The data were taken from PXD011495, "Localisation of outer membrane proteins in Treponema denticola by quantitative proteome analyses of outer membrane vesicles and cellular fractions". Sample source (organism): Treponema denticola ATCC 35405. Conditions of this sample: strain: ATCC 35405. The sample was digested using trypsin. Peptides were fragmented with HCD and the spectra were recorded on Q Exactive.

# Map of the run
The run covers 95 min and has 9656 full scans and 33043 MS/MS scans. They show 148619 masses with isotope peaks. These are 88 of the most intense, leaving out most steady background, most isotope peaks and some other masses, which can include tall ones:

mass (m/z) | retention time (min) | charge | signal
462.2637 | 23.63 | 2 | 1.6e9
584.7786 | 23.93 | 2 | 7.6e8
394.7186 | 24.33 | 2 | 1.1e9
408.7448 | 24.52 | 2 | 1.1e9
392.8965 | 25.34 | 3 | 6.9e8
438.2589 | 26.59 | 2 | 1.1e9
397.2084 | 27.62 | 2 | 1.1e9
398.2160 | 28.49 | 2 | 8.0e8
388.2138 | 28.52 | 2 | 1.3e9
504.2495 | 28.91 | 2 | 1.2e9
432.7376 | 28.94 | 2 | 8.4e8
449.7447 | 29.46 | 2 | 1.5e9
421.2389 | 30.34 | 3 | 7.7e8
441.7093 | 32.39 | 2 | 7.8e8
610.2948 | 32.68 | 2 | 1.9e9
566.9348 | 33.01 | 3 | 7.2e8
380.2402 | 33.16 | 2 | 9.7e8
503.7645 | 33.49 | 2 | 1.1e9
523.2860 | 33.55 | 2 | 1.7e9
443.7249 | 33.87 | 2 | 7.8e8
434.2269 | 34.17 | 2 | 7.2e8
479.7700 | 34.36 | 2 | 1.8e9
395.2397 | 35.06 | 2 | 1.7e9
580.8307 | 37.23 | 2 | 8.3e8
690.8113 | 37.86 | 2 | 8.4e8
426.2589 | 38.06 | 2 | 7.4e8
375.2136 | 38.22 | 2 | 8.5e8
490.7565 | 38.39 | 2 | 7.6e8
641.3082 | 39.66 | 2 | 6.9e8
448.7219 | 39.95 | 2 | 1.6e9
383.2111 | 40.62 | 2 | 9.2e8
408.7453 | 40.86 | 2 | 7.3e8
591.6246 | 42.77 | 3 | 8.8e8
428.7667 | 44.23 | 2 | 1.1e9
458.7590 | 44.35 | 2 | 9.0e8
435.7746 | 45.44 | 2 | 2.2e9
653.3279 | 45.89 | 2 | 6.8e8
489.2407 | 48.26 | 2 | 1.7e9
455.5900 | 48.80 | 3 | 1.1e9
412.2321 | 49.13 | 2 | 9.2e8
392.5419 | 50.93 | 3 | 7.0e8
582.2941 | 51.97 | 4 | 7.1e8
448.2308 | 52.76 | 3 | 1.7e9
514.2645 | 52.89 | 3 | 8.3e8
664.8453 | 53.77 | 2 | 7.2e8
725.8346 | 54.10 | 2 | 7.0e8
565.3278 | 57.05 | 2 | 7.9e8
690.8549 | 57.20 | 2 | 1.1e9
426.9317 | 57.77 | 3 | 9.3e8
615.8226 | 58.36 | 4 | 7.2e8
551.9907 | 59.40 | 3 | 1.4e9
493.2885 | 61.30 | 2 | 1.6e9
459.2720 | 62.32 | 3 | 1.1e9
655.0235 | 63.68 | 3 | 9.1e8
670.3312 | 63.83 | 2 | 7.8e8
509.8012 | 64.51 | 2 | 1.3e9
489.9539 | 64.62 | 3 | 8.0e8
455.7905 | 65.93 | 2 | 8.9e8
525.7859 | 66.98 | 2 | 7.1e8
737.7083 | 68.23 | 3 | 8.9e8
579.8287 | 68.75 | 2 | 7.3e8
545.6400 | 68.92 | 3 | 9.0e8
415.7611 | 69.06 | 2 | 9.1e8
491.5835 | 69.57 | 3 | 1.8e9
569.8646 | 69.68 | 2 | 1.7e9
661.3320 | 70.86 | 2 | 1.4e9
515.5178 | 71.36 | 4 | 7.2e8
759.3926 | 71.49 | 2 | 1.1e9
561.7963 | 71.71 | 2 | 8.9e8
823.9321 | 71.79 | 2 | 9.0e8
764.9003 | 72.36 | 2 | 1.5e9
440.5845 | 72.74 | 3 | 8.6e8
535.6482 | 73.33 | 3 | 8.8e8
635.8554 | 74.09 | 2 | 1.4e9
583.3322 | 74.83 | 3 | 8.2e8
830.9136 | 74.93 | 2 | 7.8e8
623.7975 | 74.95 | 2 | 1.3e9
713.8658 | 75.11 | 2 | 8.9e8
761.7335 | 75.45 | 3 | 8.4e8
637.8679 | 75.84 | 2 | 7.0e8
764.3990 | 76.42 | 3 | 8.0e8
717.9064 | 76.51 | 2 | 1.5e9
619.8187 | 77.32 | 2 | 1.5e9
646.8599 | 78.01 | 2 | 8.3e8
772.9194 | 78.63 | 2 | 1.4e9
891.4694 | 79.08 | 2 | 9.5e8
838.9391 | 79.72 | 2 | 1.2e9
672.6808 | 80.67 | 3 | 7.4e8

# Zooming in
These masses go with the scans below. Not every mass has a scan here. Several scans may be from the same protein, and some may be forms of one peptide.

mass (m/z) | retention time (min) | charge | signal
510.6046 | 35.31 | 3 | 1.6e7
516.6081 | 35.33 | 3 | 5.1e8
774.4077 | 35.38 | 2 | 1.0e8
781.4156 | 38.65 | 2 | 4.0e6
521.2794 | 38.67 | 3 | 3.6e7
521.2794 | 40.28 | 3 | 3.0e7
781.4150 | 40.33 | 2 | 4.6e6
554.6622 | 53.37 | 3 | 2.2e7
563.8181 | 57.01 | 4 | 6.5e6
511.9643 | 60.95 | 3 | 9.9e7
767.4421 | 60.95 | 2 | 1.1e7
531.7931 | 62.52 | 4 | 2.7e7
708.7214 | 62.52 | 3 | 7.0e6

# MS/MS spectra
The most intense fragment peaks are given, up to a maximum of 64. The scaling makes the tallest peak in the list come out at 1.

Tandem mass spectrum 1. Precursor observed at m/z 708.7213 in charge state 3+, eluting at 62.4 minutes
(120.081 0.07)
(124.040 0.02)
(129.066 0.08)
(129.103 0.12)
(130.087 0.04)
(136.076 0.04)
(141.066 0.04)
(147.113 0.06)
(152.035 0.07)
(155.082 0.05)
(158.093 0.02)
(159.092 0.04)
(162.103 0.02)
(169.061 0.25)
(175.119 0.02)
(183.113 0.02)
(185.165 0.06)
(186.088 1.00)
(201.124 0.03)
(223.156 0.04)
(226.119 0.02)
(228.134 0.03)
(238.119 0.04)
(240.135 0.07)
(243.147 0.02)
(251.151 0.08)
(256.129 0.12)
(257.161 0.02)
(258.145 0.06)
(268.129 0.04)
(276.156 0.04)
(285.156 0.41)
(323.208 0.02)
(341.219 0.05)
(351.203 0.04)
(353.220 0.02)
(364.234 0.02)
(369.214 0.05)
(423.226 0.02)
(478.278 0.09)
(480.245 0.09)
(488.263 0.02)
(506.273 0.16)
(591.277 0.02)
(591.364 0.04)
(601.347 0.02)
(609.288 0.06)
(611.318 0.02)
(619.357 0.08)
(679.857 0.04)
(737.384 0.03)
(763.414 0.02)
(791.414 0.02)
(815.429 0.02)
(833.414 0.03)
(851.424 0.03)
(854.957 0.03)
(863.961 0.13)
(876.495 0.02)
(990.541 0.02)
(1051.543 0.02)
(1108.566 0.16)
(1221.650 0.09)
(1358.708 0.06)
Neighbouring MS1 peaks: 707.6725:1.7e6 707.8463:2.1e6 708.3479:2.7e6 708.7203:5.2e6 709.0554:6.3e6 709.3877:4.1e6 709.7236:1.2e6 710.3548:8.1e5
Rank 1: GQVIPGTLHLGSLNKEGFEK (prob. 99%)
Source protein: Thioredoxin domain-containing protein (TDE_2372, Q73K50)
Fragment annotation: immonium F at 120.08; y1-H2O at 129.10; y1-NH3 at 130.09; y1 at 147.11; int PG at 155.08; a2 at 158.09; b2-NH3 at 169.06; int SL-H2O at 183.11; b2 at 186.09; int SL at 201.12; int LH-CO at 223.16; int QV at 228.13; int PGT-H2O at 238.12; int NK at 243.15; int LH at 251.15; int PGT at 256.13; a3 at 257.16; y2-H2O at 258.15; b3-NH3 at 268.13; y2 at 276.16; b3 at 285.16; int QVI at 341.22; int LHL at 364.23; int IPGT at 369.21; y3 at 423.23; y4 at 480.25; int PGTLH at 506.27; y5-H2O at 591.28; y5 at 609.29; int PGTLHL at 619.36; y12++ at 679.86; y6 at 737.38; y15++ at 815.43; y7-H2O at 833.41; y7 at 851.42; y16-H2O++ at 854.96; y16++ at 863.96; y9 at 1051.54; y10 at 1108.57; y11 at 1221.65; y12 at 1358.71

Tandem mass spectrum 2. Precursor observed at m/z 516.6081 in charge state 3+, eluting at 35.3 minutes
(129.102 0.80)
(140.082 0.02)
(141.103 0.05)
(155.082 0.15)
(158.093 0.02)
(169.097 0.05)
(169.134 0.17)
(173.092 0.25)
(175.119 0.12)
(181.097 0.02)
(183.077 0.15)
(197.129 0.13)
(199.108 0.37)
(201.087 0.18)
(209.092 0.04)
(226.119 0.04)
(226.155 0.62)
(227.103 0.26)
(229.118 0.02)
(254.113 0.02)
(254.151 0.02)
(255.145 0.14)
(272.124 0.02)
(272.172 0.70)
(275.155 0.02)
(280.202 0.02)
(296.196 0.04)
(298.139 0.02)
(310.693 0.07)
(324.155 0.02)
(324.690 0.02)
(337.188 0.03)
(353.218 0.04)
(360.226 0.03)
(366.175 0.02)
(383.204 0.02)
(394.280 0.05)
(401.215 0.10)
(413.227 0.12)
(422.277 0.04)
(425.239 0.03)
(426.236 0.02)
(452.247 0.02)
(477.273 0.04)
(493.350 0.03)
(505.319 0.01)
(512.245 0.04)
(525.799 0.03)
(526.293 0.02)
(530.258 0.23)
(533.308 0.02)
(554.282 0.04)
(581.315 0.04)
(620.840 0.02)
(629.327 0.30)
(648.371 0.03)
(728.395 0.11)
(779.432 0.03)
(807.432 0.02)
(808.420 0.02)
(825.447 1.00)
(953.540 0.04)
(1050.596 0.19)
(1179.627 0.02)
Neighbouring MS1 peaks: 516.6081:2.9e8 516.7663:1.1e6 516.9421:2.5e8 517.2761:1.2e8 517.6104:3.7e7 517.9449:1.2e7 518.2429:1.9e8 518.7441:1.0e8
Rank 1: EAAPEPKPVVEEPR (prob. 99%)
Source protein: LysM domain protein (TDE_0018, Q73RR7)
Fragment annotation: int AP-CO at 141.10; y1-NH3 at 158.09; int AP at 169.10; int PV-CO at 169.13; a2 at 173.09; y1 at 175.12; b2-H2O at 183.08; int PV at 197.13; int PE-CO at 199.11; b2 at 201.09; int PE-H2O at 209.09; int PK at 226.16; int PE at 227.10; int VE at 229.12; b3-H2O at 254.11; y2-NH3 at 255.15; b3 at 272.12; y2 at 272.17; int PVV at 296.20; int APE at 298.14; int PEP at 324.16; y3-H2O at 383.20; y3 at 401.22; y7++ at 413.23; int PKPV at 422.28; int PVVE at 425.24; y11+++ at 426.24; int PEPK at 452.25; y8++ at 477.27; y4-H2O at 512.25; y9++ at 525.80; y4 at 530.26; int PVVEE at 554.28; y10-H2O++ at 581.32; y5 at 629.33; int PEPKPV at 648.37; y6 at 728.40; y7-H2O at 807.43; y7-NH3 at 808.42; y7 at 825.45; y8 at 953.54; y9 at 1050.60; y10 at 1179.63

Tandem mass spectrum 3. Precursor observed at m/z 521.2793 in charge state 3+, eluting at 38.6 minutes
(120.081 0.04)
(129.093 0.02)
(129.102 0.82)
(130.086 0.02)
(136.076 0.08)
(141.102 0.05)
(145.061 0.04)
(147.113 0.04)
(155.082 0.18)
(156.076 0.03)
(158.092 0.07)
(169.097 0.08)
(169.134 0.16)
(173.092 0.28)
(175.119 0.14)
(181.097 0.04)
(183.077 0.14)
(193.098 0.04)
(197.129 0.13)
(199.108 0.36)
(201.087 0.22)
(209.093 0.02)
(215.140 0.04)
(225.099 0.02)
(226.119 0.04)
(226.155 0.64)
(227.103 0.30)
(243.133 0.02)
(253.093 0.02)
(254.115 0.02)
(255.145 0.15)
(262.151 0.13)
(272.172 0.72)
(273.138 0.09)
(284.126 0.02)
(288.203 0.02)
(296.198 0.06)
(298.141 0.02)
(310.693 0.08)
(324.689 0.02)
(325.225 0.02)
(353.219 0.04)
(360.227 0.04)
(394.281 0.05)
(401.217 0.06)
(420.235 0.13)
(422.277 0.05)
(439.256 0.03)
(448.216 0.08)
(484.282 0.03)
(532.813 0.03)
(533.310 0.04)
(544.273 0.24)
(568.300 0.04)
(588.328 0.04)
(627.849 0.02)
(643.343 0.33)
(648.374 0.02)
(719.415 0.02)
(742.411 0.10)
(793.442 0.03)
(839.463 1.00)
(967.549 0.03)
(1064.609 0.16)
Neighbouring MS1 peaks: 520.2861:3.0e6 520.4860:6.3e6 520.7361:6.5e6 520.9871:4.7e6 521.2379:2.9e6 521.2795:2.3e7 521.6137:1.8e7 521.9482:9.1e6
Relative to scan 2, the neutral mass is about 14.01 Da heavier. The peaks in common include scan 2's b2, y1, y2 and y3. Shifted by that mass, divided by the ion's charge: that scan's y4 to 544.27, y5 to 643.34, y6 to 742.41, y7 to 839.46, y7++ to 420.24.
Rank 1: EAAPEPKPVVE(+14.02)EPR (prob. 90%)
Source protein: LysM domain protein (TDE_0018, Q73RR7)
Fragment annotation: int AP-CO at 141.10; y1-NH3 at 158.09; int AP at 169.10; int PV-CO at 169.13; a2 at 173.09; y1 at 175.12; b2-H2O at 183.08; int PV at 197.13; int PE-CO at 199.11; b2 at 201.09; int PE-H2O at 209.09; int VE(+14.02)-CO at 215.14; int PK at 226.16; int PE at 227.10; int VE(+14.02) at 243.13; b3-H2O at 254.12; y2-NH3 at 255.15; y2 at 272.17; int PVV at 296.20; int APE at 298.14; int KPV at 325.23; y3 at 401.22; y7++ at 420.24; int PKPV at 422.28; int PVVE(+14.02) at 439.26; y8++ at 484.28; y9++ at 532.81; y4 at 544.27; int PVVE(+14.02)E at 568.30; y10-H2O++ at 588.33; y5 at 643.34; int PEPKPV at 648.37; y6 at 742.41; y7 at 839.46; y8 at 967.55; y9 at 1064.61

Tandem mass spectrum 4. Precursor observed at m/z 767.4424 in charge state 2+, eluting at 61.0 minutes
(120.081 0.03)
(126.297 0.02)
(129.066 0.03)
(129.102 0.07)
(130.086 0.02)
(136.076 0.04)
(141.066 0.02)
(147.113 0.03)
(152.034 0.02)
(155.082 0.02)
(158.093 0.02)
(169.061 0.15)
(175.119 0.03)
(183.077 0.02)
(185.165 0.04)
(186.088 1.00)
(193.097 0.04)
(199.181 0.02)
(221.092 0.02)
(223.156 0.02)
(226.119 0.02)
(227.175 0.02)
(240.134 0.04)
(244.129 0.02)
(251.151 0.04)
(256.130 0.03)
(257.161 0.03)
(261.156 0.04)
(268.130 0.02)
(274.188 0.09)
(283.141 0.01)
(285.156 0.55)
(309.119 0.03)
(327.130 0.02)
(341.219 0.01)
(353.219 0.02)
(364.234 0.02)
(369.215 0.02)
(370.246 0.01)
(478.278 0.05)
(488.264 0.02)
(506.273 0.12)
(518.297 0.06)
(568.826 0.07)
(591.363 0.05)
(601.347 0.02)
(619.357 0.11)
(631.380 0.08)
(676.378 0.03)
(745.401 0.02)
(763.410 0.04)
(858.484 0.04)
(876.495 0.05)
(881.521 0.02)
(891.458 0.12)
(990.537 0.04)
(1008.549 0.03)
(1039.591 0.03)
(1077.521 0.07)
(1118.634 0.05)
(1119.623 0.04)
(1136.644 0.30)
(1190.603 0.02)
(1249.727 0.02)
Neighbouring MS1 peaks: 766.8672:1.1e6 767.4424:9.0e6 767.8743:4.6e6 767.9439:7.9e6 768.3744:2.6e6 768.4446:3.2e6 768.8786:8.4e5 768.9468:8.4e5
Against scan 1, the neutral mass is about 590.27 Da lighter. Shared peaks include scan 1's b2, b3 and y1. Shifted by that mass, divided by the ion's charge: scan 1's y7 to 261.16 (y2 here), y10 to 518.30 (y5 here), y11 to 631.38 (y6 here), y16++ to 568.83 (y11++ here).
Rank 1: GQVIPGTLHLGSLNK (prob. 99%)
Source protein: Thioredoxin domain-containing protein (TDE_2372, Q73K50)
Fragment annotation: y1-H2O at 129.10; y1-NH3 at 130.09; y1 at 147.11; int PG at 155.08; a2 at 158.09; b2-NH3 at 169.06; b2 at 186.09; int LH-CO at 223.16; y2-NH3 at 244.13; int LH at 251.15; int PGT at 256.13; a3 at 257.16; y2 at 261.16; b3-NH3 at 268.13; b3 at 285.16; int QVI at 341.22; int LHL at 364.23; int IPGT at 369.22; int PGTLH at 506.27; y5 at 518.30; y11++ at 568.83; int PGTLHL at 619.36; y6 at 631.38; y8 at 881.52; y10 at 1039.59; y11-H2O at 1118.63; y11-NH3 at 1119.62; y11 at 1136.64; y12 at 1249.73

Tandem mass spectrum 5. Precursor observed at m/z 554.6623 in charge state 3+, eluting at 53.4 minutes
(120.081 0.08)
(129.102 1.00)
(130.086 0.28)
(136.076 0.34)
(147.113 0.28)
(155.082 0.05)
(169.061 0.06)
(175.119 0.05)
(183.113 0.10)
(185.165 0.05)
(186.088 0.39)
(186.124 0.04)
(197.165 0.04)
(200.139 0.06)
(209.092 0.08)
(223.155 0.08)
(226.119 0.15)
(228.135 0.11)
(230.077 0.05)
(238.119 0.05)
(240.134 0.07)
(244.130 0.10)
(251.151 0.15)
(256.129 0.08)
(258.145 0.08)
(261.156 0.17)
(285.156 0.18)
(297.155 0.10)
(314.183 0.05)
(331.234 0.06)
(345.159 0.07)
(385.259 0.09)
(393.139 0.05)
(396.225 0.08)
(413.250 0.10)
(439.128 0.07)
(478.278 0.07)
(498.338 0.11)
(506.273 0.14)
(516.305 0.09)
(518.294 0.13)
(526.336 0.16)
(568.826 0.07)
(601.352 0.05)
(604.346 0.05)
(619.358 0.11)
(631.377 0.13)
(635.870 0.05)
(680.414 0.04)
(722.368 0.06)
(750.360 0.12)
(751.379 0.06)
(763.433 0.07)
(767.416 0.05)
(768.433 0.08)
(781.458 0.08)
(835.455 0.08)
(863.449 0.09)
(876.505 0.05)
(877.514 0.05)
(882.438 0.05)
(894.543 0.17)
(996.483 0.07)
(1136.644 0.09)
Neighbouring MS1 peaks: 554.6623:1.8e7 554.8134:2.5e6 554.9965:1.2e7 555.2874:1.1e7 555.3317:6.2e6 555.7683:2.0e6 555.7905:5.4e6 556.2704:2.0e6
Compared with scan 4, the neutral mass is about 128.09 Da heavier. The peaks in common include that scan's y1, y2, y5, y6, y11 and y11++. Moved by the same mass: scan 4's b2 to 314.18 (b3 here), b3 to 413.25 (b4 here).
Rank 1: KGQVIPGTLHLGSLNK (prob. 99%)
Source protein: Thioredoxin domain-containing protein (TDE_2372, Q73K50)
Fragment annotation: y1-H2O at 129.10; y1-NH3 at 130.09; y1 at 147.11; b2 at 186.12; int PGT-H2O at 238.12; int LGS-H2O at 240.13; y2-NH3 at 244.13; int PGT at 256.13; int LGS at 258.15; y2 at 261.16; int GQV at 285.16; b3-NH3 at 297.16; b3 at 314.18; a4 at 385.26; b4-NH3 at 396.23; b4 at 413.25; a5 at 498.34; int PGTLH at 506.27; b10++ at 516.31; y5 at 518.29; b5 at 526.34; y11++ at 568.83; b12++ at 601.35; int PGTLHL at 619.36; y6 at 631.38; b13-H2O++ at 635.87; b7 at 680.41; y7 at 768.43; b8 at 781.46; b9-NH3 at 877.51; b9 at 894.54; y11 at 1136.64
Likely interfering peptide: INDYC(+57.02)LAIK (2+, m/z 555.29): b2 at 228.14; y3 at 331.23; y5 at 604.35; y6 at 767.42; y7 at 882.44; y8 at 996.48

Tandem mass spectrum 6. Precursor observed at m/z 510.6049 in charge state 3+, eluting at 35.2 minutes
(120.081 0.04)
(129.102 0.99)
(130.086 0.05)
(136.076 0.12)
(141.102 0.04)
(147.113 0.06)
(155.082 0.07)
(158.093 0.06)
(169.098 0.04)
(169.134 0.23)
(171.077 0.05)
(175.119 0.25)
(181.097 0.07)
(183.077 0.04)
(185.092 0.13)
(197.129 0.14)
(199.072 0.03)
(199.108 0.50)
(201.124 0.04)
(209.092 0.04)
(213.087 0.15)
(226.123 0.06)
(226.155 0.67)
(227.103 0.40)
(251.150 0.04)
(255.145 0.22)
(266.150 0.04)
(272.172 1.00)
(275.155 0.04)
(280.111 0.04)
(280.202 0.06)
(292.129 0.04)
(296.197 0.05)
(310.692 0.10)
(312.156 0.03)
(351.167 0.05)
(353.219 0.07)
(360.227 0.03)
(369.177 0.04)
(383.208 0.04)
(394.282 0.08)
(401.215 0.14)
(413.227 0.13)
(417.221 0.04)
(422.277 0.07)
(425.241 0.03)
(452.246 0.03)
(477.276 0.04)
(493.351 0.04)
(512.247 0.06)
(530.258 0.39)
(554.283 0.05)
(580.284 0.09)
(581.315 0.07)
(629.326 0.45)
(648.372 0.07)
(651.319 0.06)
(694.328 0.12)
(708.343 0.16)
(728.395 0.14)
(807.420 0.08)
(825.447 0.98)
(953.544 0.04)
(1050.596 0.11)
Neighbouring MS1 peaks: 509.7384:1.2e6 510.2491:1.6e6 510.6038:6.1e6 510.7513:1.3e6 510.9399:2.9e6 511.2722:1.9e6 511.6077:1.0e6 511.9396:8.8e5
Against scan 2, this peptide measures about 18.01 Da lighter. Recurring here: that scan's y4, y5, y6, y7, y7++, y8, y8++ and y9.
Rank 1: EAAPE(-18.01)PKPVVEEPR (prob. 90%)
Source protein: LysM domain protein (TDE_0018, Q73RR7)
Fragment annotation: int AP-CO at 141.10; y1-NH3 at 158.09; int AP at 169.10; int PV-CO at 169.13; y1 at 175.12; int PE(-18.01)-CO at 181.10; b2-H2O at 183.08; int PV at 197.13; int EP-CO at 199.11; int PE(-18.01) at 209.09; int PK at 226.16; int EP at 227.10; y2-NH3 at 255.15; y2 at 272.17; int PVV at 296.20; b4-H2O at 351.17; b4 at 369.18; y3-H2O at 383.21; y3 at 401.22; y7++ at 413.23; int PKPV at 422.28; int PVVE at 425.24; y8++ at 477.28; y4-H2O at 512.25; y4 at 530.26; int PVVEE at 554.28; y10++ at 581.32; y5 at 629.33; y6 at 728.40; y7 at 825.45; y8 at 953.54; y9 at 1050.60

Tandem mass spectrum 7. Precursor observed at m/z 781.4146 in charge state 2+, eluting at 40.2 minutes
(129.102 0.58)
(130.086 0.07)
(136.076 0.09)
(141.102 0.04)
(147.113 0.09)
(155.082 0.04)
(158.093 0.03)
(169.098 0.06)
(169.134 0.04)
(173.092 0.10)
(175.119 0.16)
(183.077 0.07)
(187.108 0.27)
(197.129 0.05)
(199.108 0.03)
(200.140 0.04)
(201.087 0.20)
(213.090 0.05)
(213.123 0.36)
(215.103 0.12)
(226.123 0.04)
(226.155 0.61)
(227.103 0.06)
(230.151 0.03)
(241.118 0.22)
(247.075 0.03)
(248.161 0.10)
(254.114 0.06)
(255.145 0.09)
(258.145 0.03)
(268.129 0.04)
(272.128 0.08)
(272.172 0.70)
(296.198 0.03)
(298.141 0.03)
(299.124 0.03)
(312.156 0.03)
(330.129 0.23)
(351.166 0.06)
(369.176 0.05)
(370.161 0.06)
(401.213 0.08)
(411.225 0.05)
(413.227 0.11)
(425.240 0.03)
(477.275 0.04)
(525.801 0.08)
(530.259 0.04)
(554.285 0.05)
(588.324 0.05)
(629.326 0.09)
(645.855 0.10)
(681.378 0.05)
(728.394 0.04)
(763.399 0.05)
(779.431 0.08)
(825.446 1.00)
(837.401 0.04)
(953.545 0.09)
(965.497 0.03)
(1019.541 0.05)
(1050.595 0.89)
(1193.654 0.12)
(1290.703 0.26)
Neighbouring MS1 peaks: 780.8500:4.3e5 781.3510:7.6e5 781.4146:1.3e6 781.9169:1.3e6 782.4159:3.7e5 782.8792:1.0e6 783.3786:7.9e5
Same neutral mass as scan 3, at another charge, but 2 min later. A modification may sit on another residue here, which would move the fragments between the two sites. Recurring here: that scan's b2, y1, y2 and y3.
Rank 1: EAAPE(+14.02)PKPVVEEPR (prob. 90%)
Source protein: LysM domain protein (TDE_0018, Q73RR7)
Fragment annotation: int AP-CO at 141.10; y1-NH3 at 158.09; int AP at 169.10; int PV-CO at 169.13; a2 at 173.09; y1 at 175.12; b2-H2O at 183.08; int PV at 197.13; int EP-CO at 199.11; b2 at 201.09; int PE(+14.02)-CO at 213.12; int PK at 226.16; int EP at 227.10; int PE(+14.02) at 241.12; b3-H2O at 254.11; y2-NH3 at 255.15; b3 at 272.13; y2 at 272.17; int PVV at 296.20; int APE(+14.02) at 312.16; b4-H2O at 351.17; b4 at 369.18; y3 at 401.21; y7++ at 413.23; int PVVE at 425.24; y8++ at 477.28; y9++ at 525.80; y4 at 530.26; int PVVEE at 554.29; y10-H2O++ at 588.32; y5 at 629.33; y11++ at 645.86; y12++ at 681.38; y6 at 728.39; y7 at 825.45; y8 at 953.55; y9 at 1050.60; y10 at 1193.65; y11 at 1290.70

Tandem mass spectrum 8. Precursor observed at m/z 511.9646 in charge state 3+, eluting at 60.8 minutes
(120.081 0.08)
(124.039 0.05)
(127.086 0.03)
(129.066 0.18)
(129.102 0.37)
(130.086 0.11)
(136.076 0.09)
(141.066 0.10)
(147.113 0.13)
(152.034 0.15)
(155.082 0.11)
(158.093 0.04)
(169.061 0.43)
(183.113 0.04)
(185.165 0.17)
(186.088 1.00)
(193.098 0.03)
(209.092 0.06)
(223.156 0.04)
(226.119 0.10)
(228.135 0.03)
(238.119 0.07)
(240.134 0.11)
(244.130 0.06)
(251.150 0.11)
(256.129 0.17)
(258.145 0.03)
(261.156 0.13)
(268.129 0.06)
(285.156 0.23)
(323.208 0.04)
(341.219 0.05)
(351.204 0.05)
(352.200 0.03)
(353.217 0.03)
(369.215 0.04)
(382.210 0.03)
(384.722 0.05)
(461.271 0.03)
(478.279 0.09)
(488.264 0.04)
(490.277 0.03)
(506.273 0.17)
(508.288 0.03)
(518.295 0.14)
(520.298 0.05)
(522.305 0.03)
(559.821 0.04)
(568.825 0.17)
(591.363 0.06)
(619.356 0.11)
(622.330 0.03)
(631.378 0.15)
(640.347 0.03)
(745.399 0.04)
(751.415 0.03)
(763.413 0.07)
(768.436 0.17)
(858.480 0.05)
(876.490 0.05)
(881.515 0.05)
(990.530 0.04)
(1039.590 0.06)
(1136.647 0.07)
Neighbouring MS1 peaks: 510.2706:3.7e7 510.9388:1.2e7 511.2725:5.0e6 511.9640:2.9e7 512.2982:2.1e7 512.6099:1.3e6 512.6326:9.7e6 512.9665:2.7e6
Same neutral mass as scan 4, in a different charge state and at about the same time. Recurring here: scan 4's y1, y2, y5, y6, y8, y10, y11 and y11++.
Rank 1: GQVIPGTLHLGSLNK (prob. 99%)
Source protein: Thioredoxin domain-containing protein (TDE_2372, Q73K50)
Fragment annotation: int PG-CO at 127.09; y1-H2O at 129.10; y1-NH3 at 130.09; y1 at 147.11; int PG at 155.08; a2 at 158.09; b2-NH3 at 169.06; b2 at 186.09; int LH-CO at 223.16; int QV at 228.14; int PGT-H2O at 238.12; int LGS-H2O at 240.13; y2-NH3 at 244.13; int LH at 251.15; int PGT at 256.13; int LGS at 258.15; y2 at 261.16; b3-NH3 at 268.13; b3 at 285.16; int QVI at 341.22; int TLH at 352.20; int IPGT at 369.22; y7++ at 384.72; y4 at 461.27; int PGTLH at 506.27; y5 at 518.30; y10++ at 520.30; y11-H2O++ at 559.82; y11++ at 568.83; int PGTLHL at 619.36; y6 at 631.38; y7-NH3 at 751.42; y7 at 768.44; y8 at 881.52; y10 at 1039.59; y11 at 1136.65

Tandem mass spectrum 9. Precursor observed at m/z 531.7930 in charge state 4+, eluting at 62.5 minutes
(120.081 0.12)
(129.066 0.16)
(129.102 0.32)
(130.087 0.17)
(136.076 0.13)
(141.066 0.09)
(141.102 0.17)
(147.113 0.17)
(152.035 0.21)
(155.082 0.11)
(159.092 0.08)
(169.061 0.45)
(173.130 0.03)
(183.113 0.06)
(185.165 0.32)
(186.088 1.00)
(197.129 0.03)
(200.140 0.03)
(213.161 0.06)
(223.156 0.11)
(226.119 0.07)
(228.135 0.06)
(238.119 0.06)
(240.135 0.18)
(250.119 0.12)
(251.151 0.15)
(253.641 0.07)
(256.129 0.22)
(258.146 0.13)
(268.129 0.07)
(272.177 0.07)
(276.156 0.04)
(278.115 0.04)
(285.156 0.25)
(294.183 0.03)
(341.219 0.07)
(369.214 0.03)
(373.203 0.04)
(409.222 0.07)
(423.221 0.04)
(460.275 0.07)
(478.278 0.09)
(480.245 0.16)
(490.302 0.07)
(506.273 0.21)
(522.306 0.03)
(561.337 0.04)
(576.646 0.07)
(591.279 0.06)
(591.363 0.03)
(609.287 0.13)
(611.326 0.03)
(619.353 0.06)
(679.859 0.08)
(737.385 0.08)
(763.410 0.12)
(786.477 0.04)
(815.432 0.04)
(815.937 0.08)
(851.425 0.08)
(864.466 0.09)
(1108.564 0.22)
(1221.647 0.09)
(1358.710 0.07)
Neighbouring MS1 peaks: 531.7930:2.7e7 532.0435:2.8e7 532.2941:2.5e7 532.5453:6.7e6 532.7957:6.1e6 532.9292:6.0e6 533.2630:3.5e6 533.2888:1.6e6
The same neutral mass as scan 1, in a different charge state and at about the same time. Shared peaks include that scan's y5, y6, y7, y10, y11, y12, y12++ and y15++.
Rank 1: GQVIPGTLHLGSLNKEGFEK (prob. 99%)
Source protein: Thioredoxin domain-containing protein (TDE_2372, Q73K50)
Fragment annotation: immonium F at 120.08; y1-H2O at 129.10; y1-NH3 at 130.09; y1 at 147.11; int PG at 155.08; b2-NH3 at 169.06; int VI-CO at 185.17; b2 at 186.09; int QV-CO at 200.14; int VI at 213.16; int LH-CO at 223.16; int QV at 228.14; int PGT-H2O at 238.12; int LH at 251.15; int PGT at 256.13; y2-H2O at 258.15; b3-NH3 at 268.13; y2 at 276.16; b3 at 285.16; int QVI at 341.22; int IPGT at 369.21; int GTLH at 409.22; y3 at 423.22; y4 at 480.25; int PGTLH at 506.27; y5-H2O at 591.28; y5 at 609.29; y11++ at 611.33; int PGTLHL at 619.35; y12++ at 679.86; y6 at 737.39; y15++ at 815.43; y7 at 851.43; y10 at 1108.56; y11 at 1221.65; y12 at 1358.71

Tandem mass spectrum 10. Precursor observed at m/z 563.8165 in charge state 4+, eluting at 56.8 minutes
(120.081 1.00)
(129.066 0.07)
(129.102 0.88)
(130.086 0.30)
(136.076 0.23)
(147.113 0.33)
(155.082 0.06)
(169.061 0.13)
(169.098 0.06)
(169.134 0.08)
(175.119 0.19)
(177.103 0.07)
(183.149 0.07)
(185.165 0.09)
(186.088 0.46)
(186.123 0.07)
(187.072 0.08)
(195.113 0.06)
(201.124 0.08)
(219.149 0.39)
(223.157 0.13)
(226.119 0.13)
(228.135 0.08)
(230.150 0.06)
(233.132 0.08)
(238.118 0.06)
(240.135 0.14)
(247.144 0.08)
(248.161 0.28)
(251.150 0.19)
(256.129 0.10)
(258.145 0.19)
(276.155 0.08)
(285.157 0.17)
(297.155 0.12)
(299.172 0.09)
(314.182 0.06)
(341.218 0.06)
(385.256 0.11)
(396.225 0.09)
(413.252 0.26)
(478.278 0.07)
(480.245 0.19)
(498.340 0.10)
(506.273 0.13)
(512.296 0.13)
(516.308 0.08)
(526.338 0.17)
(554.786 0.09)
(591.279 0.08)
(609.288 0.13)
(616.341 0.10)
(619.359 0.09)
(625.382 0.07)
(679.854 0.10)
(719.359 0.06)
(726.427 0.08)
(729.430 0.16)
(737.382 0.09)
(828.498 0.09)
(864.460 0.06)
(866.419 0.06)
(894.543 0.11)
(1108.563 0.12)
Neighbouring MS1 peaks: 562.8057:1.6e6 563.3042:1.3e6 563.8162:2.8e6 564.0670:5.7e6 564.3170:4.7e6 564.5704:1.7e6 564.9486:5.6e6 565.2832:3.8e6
Compared with scan 9, this peptide measures about 128.09 Da heavier. The peaks in common include that scan's y1, y2, y4, y5, y6, y10 and y12++. Moved by the same mass: that scan's b2 to 314.18 (b3 here), b3 to 413.25 (b4 here).
Rank 1: KGQVIPGTLHLGSLNKEGFEK (prob. 99%)
Source protein: Thioredoxin domain-containing protein (TDE_2372, Q73K50)
Fragment annotation: immonium F at 120.08; y1-H2O at 129.10; y1-NH3 at 130.09; y1 at 147.11; b2-NH3 at 169.10; b2 at 186.12; int PGT-H2O at 238.12; int PGT at 256.13; y2-H2O at 258.15; y2 at 276.16; int GQV at 285.16; b3-NH3 at 297.16; b3 at 314.18; int QVI at 341.22; a4 at 385.26; b4-NH3 at 396.23; b4 at 413.25; y4 at 480.25; a5 at 498.34; int PGTLH at 506.27; b10++ at 516.31; b5 at 526.34; y10++ at 554.79; y5-H2O at 591.28; y5 at 609.29; int PGTLHL at 619.36; y12++ at 679.85; y6 at 737.38; b9 at 894.54; y10 at 1108.56

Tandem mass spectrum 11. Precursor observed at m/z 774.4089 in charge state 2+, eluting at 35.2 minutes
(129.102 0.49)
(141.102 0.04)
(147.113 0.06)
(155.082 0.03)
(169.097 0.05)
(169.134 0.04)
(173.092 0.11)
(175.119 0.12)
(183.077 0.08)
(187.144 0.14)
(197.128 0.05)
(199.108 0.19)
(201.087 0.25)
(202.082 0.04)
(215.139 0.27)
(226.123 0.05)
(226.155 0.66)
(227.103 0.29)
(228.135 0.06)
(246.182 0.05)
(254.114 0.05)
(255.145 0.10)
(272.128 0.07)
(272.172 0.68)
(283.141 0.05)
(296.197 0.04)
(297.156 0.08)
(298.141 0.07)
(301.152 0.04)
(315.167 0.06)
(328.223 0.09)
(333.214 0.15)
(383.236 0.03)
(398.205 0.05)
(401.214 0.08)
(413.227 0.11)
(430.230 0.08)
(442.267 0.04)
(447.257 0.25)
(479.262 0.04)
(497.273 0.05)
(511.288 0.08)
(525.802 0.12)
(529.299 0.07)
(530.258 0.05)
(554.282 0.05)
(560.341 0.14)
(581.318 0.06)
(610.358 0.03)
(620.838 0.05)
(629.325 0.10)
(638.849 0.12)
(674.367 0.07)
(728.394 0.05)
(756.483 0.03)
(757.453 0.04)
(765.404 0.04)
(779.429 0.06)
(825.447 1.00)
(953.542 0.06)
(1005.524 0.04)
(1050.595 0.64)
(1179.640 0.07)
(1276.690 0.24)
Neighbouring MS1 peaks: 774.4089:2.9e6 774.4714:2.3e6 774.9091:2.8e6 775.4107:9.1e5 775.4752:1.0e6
The same neutral mass as scan 2, in a different charge state and at about the same time. Recurring here: that scan's y5, y6, y7, y7++, y8, y9, y9++ and y10.
Rank 1: EAAPEPKPVVEEPR (prob. 99%)
Source protein: LysM domain protein (TDE_0018, Q73RR7)
Fragment annotation: int AP-CO at 141.10; int AP at 169.10; int PV-CO at 169.13; a2 at 173.09; y1 at 175.12; b2-H2O at 183.08; int PV at 197.13; int PE-CO at 199.11; b2 at 201.09; int PK at 226.16; int PE at 227.10; b3-H2O at 254.11; y2-NH3 at 255.15; y2 at 272.17; int PVV at 296.20; int APE at 298.14; y3 at 401.21; y7++ at 413.23; y9++ at 525.80; y4 at 530.26; int PVVEE at 554.28; y10-H2O++ at 581.32; y5 at 629.33; y11++ at 638.85; y12++ at 674.37; y6 at 728.39; prec-H2O++ at 765.40; y7 at 825.45; y8 at 953.54; y9 at 1050.60; y10 at 1179.64; y11 at 1276.69

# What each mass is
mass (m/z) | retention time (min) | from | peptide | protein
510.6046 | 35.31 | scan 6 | EAAPE(-18.01)PKPVVEEPR | LysM domain protein (Q73RR7)
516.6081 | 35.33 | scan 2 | EAAPEPKPVVEEPR | LysM domain protein (Q73RR7)
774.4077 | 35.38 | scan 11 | EAAPEPKPVVEEPR | LysM domain protein (Q73RR7)
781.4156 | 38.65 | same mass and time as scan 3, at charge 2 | EAAPEPKPVVE(+14.02)EPR | LysM domain protein (Q73RR7)
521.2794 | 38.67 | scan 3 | EAAPEPKPVVE(+14.02)EPR | LysM domain protein (Q73RR7)
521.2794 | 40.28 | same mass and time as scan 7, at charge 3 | EAAPE(+14.02)PKPVVEEPR | LysM domain protein (Q73RR7)
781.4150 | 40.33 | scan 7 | EAAPE(+14.02)PKPVVEEPR | LysM domain protein (Q73RR7)
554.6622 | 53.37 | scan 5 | KGQVIPGTLHLGSLNK | Thioredoxin domain-containing protein (Q73K50)
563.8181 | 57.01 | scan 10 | KGQVIPGTLHLGSLNKEGFEK | Thioredoxin domain-containing protein (Q73K50)
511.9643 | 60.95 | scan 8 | GQVIPGTLHLGSLNK | Thioredoxin domain-containing protein (Q73K50)
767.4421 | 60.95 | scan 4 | GQVIPGTLHLGSLNK | Thioredoxin domain-containing protein (Q73K50)
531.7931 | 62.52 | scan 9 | GQVIPGTLHLGSLNKEGFEK | Thioredoxin domain-containing protein (Q73K50)
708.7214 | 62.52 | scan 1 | GQVIPGTLHLGSLNKEGFEK | Thioredoxin domain-containing protein (Q73K50)

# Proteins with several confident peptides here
- Scans 1, 4, 5, 8, 9 and 10: 4 peptides of Thioredoxin domain-containing protein (TDE_2372, Q73K50). These scans cover residues 170-190 of its 202 residues.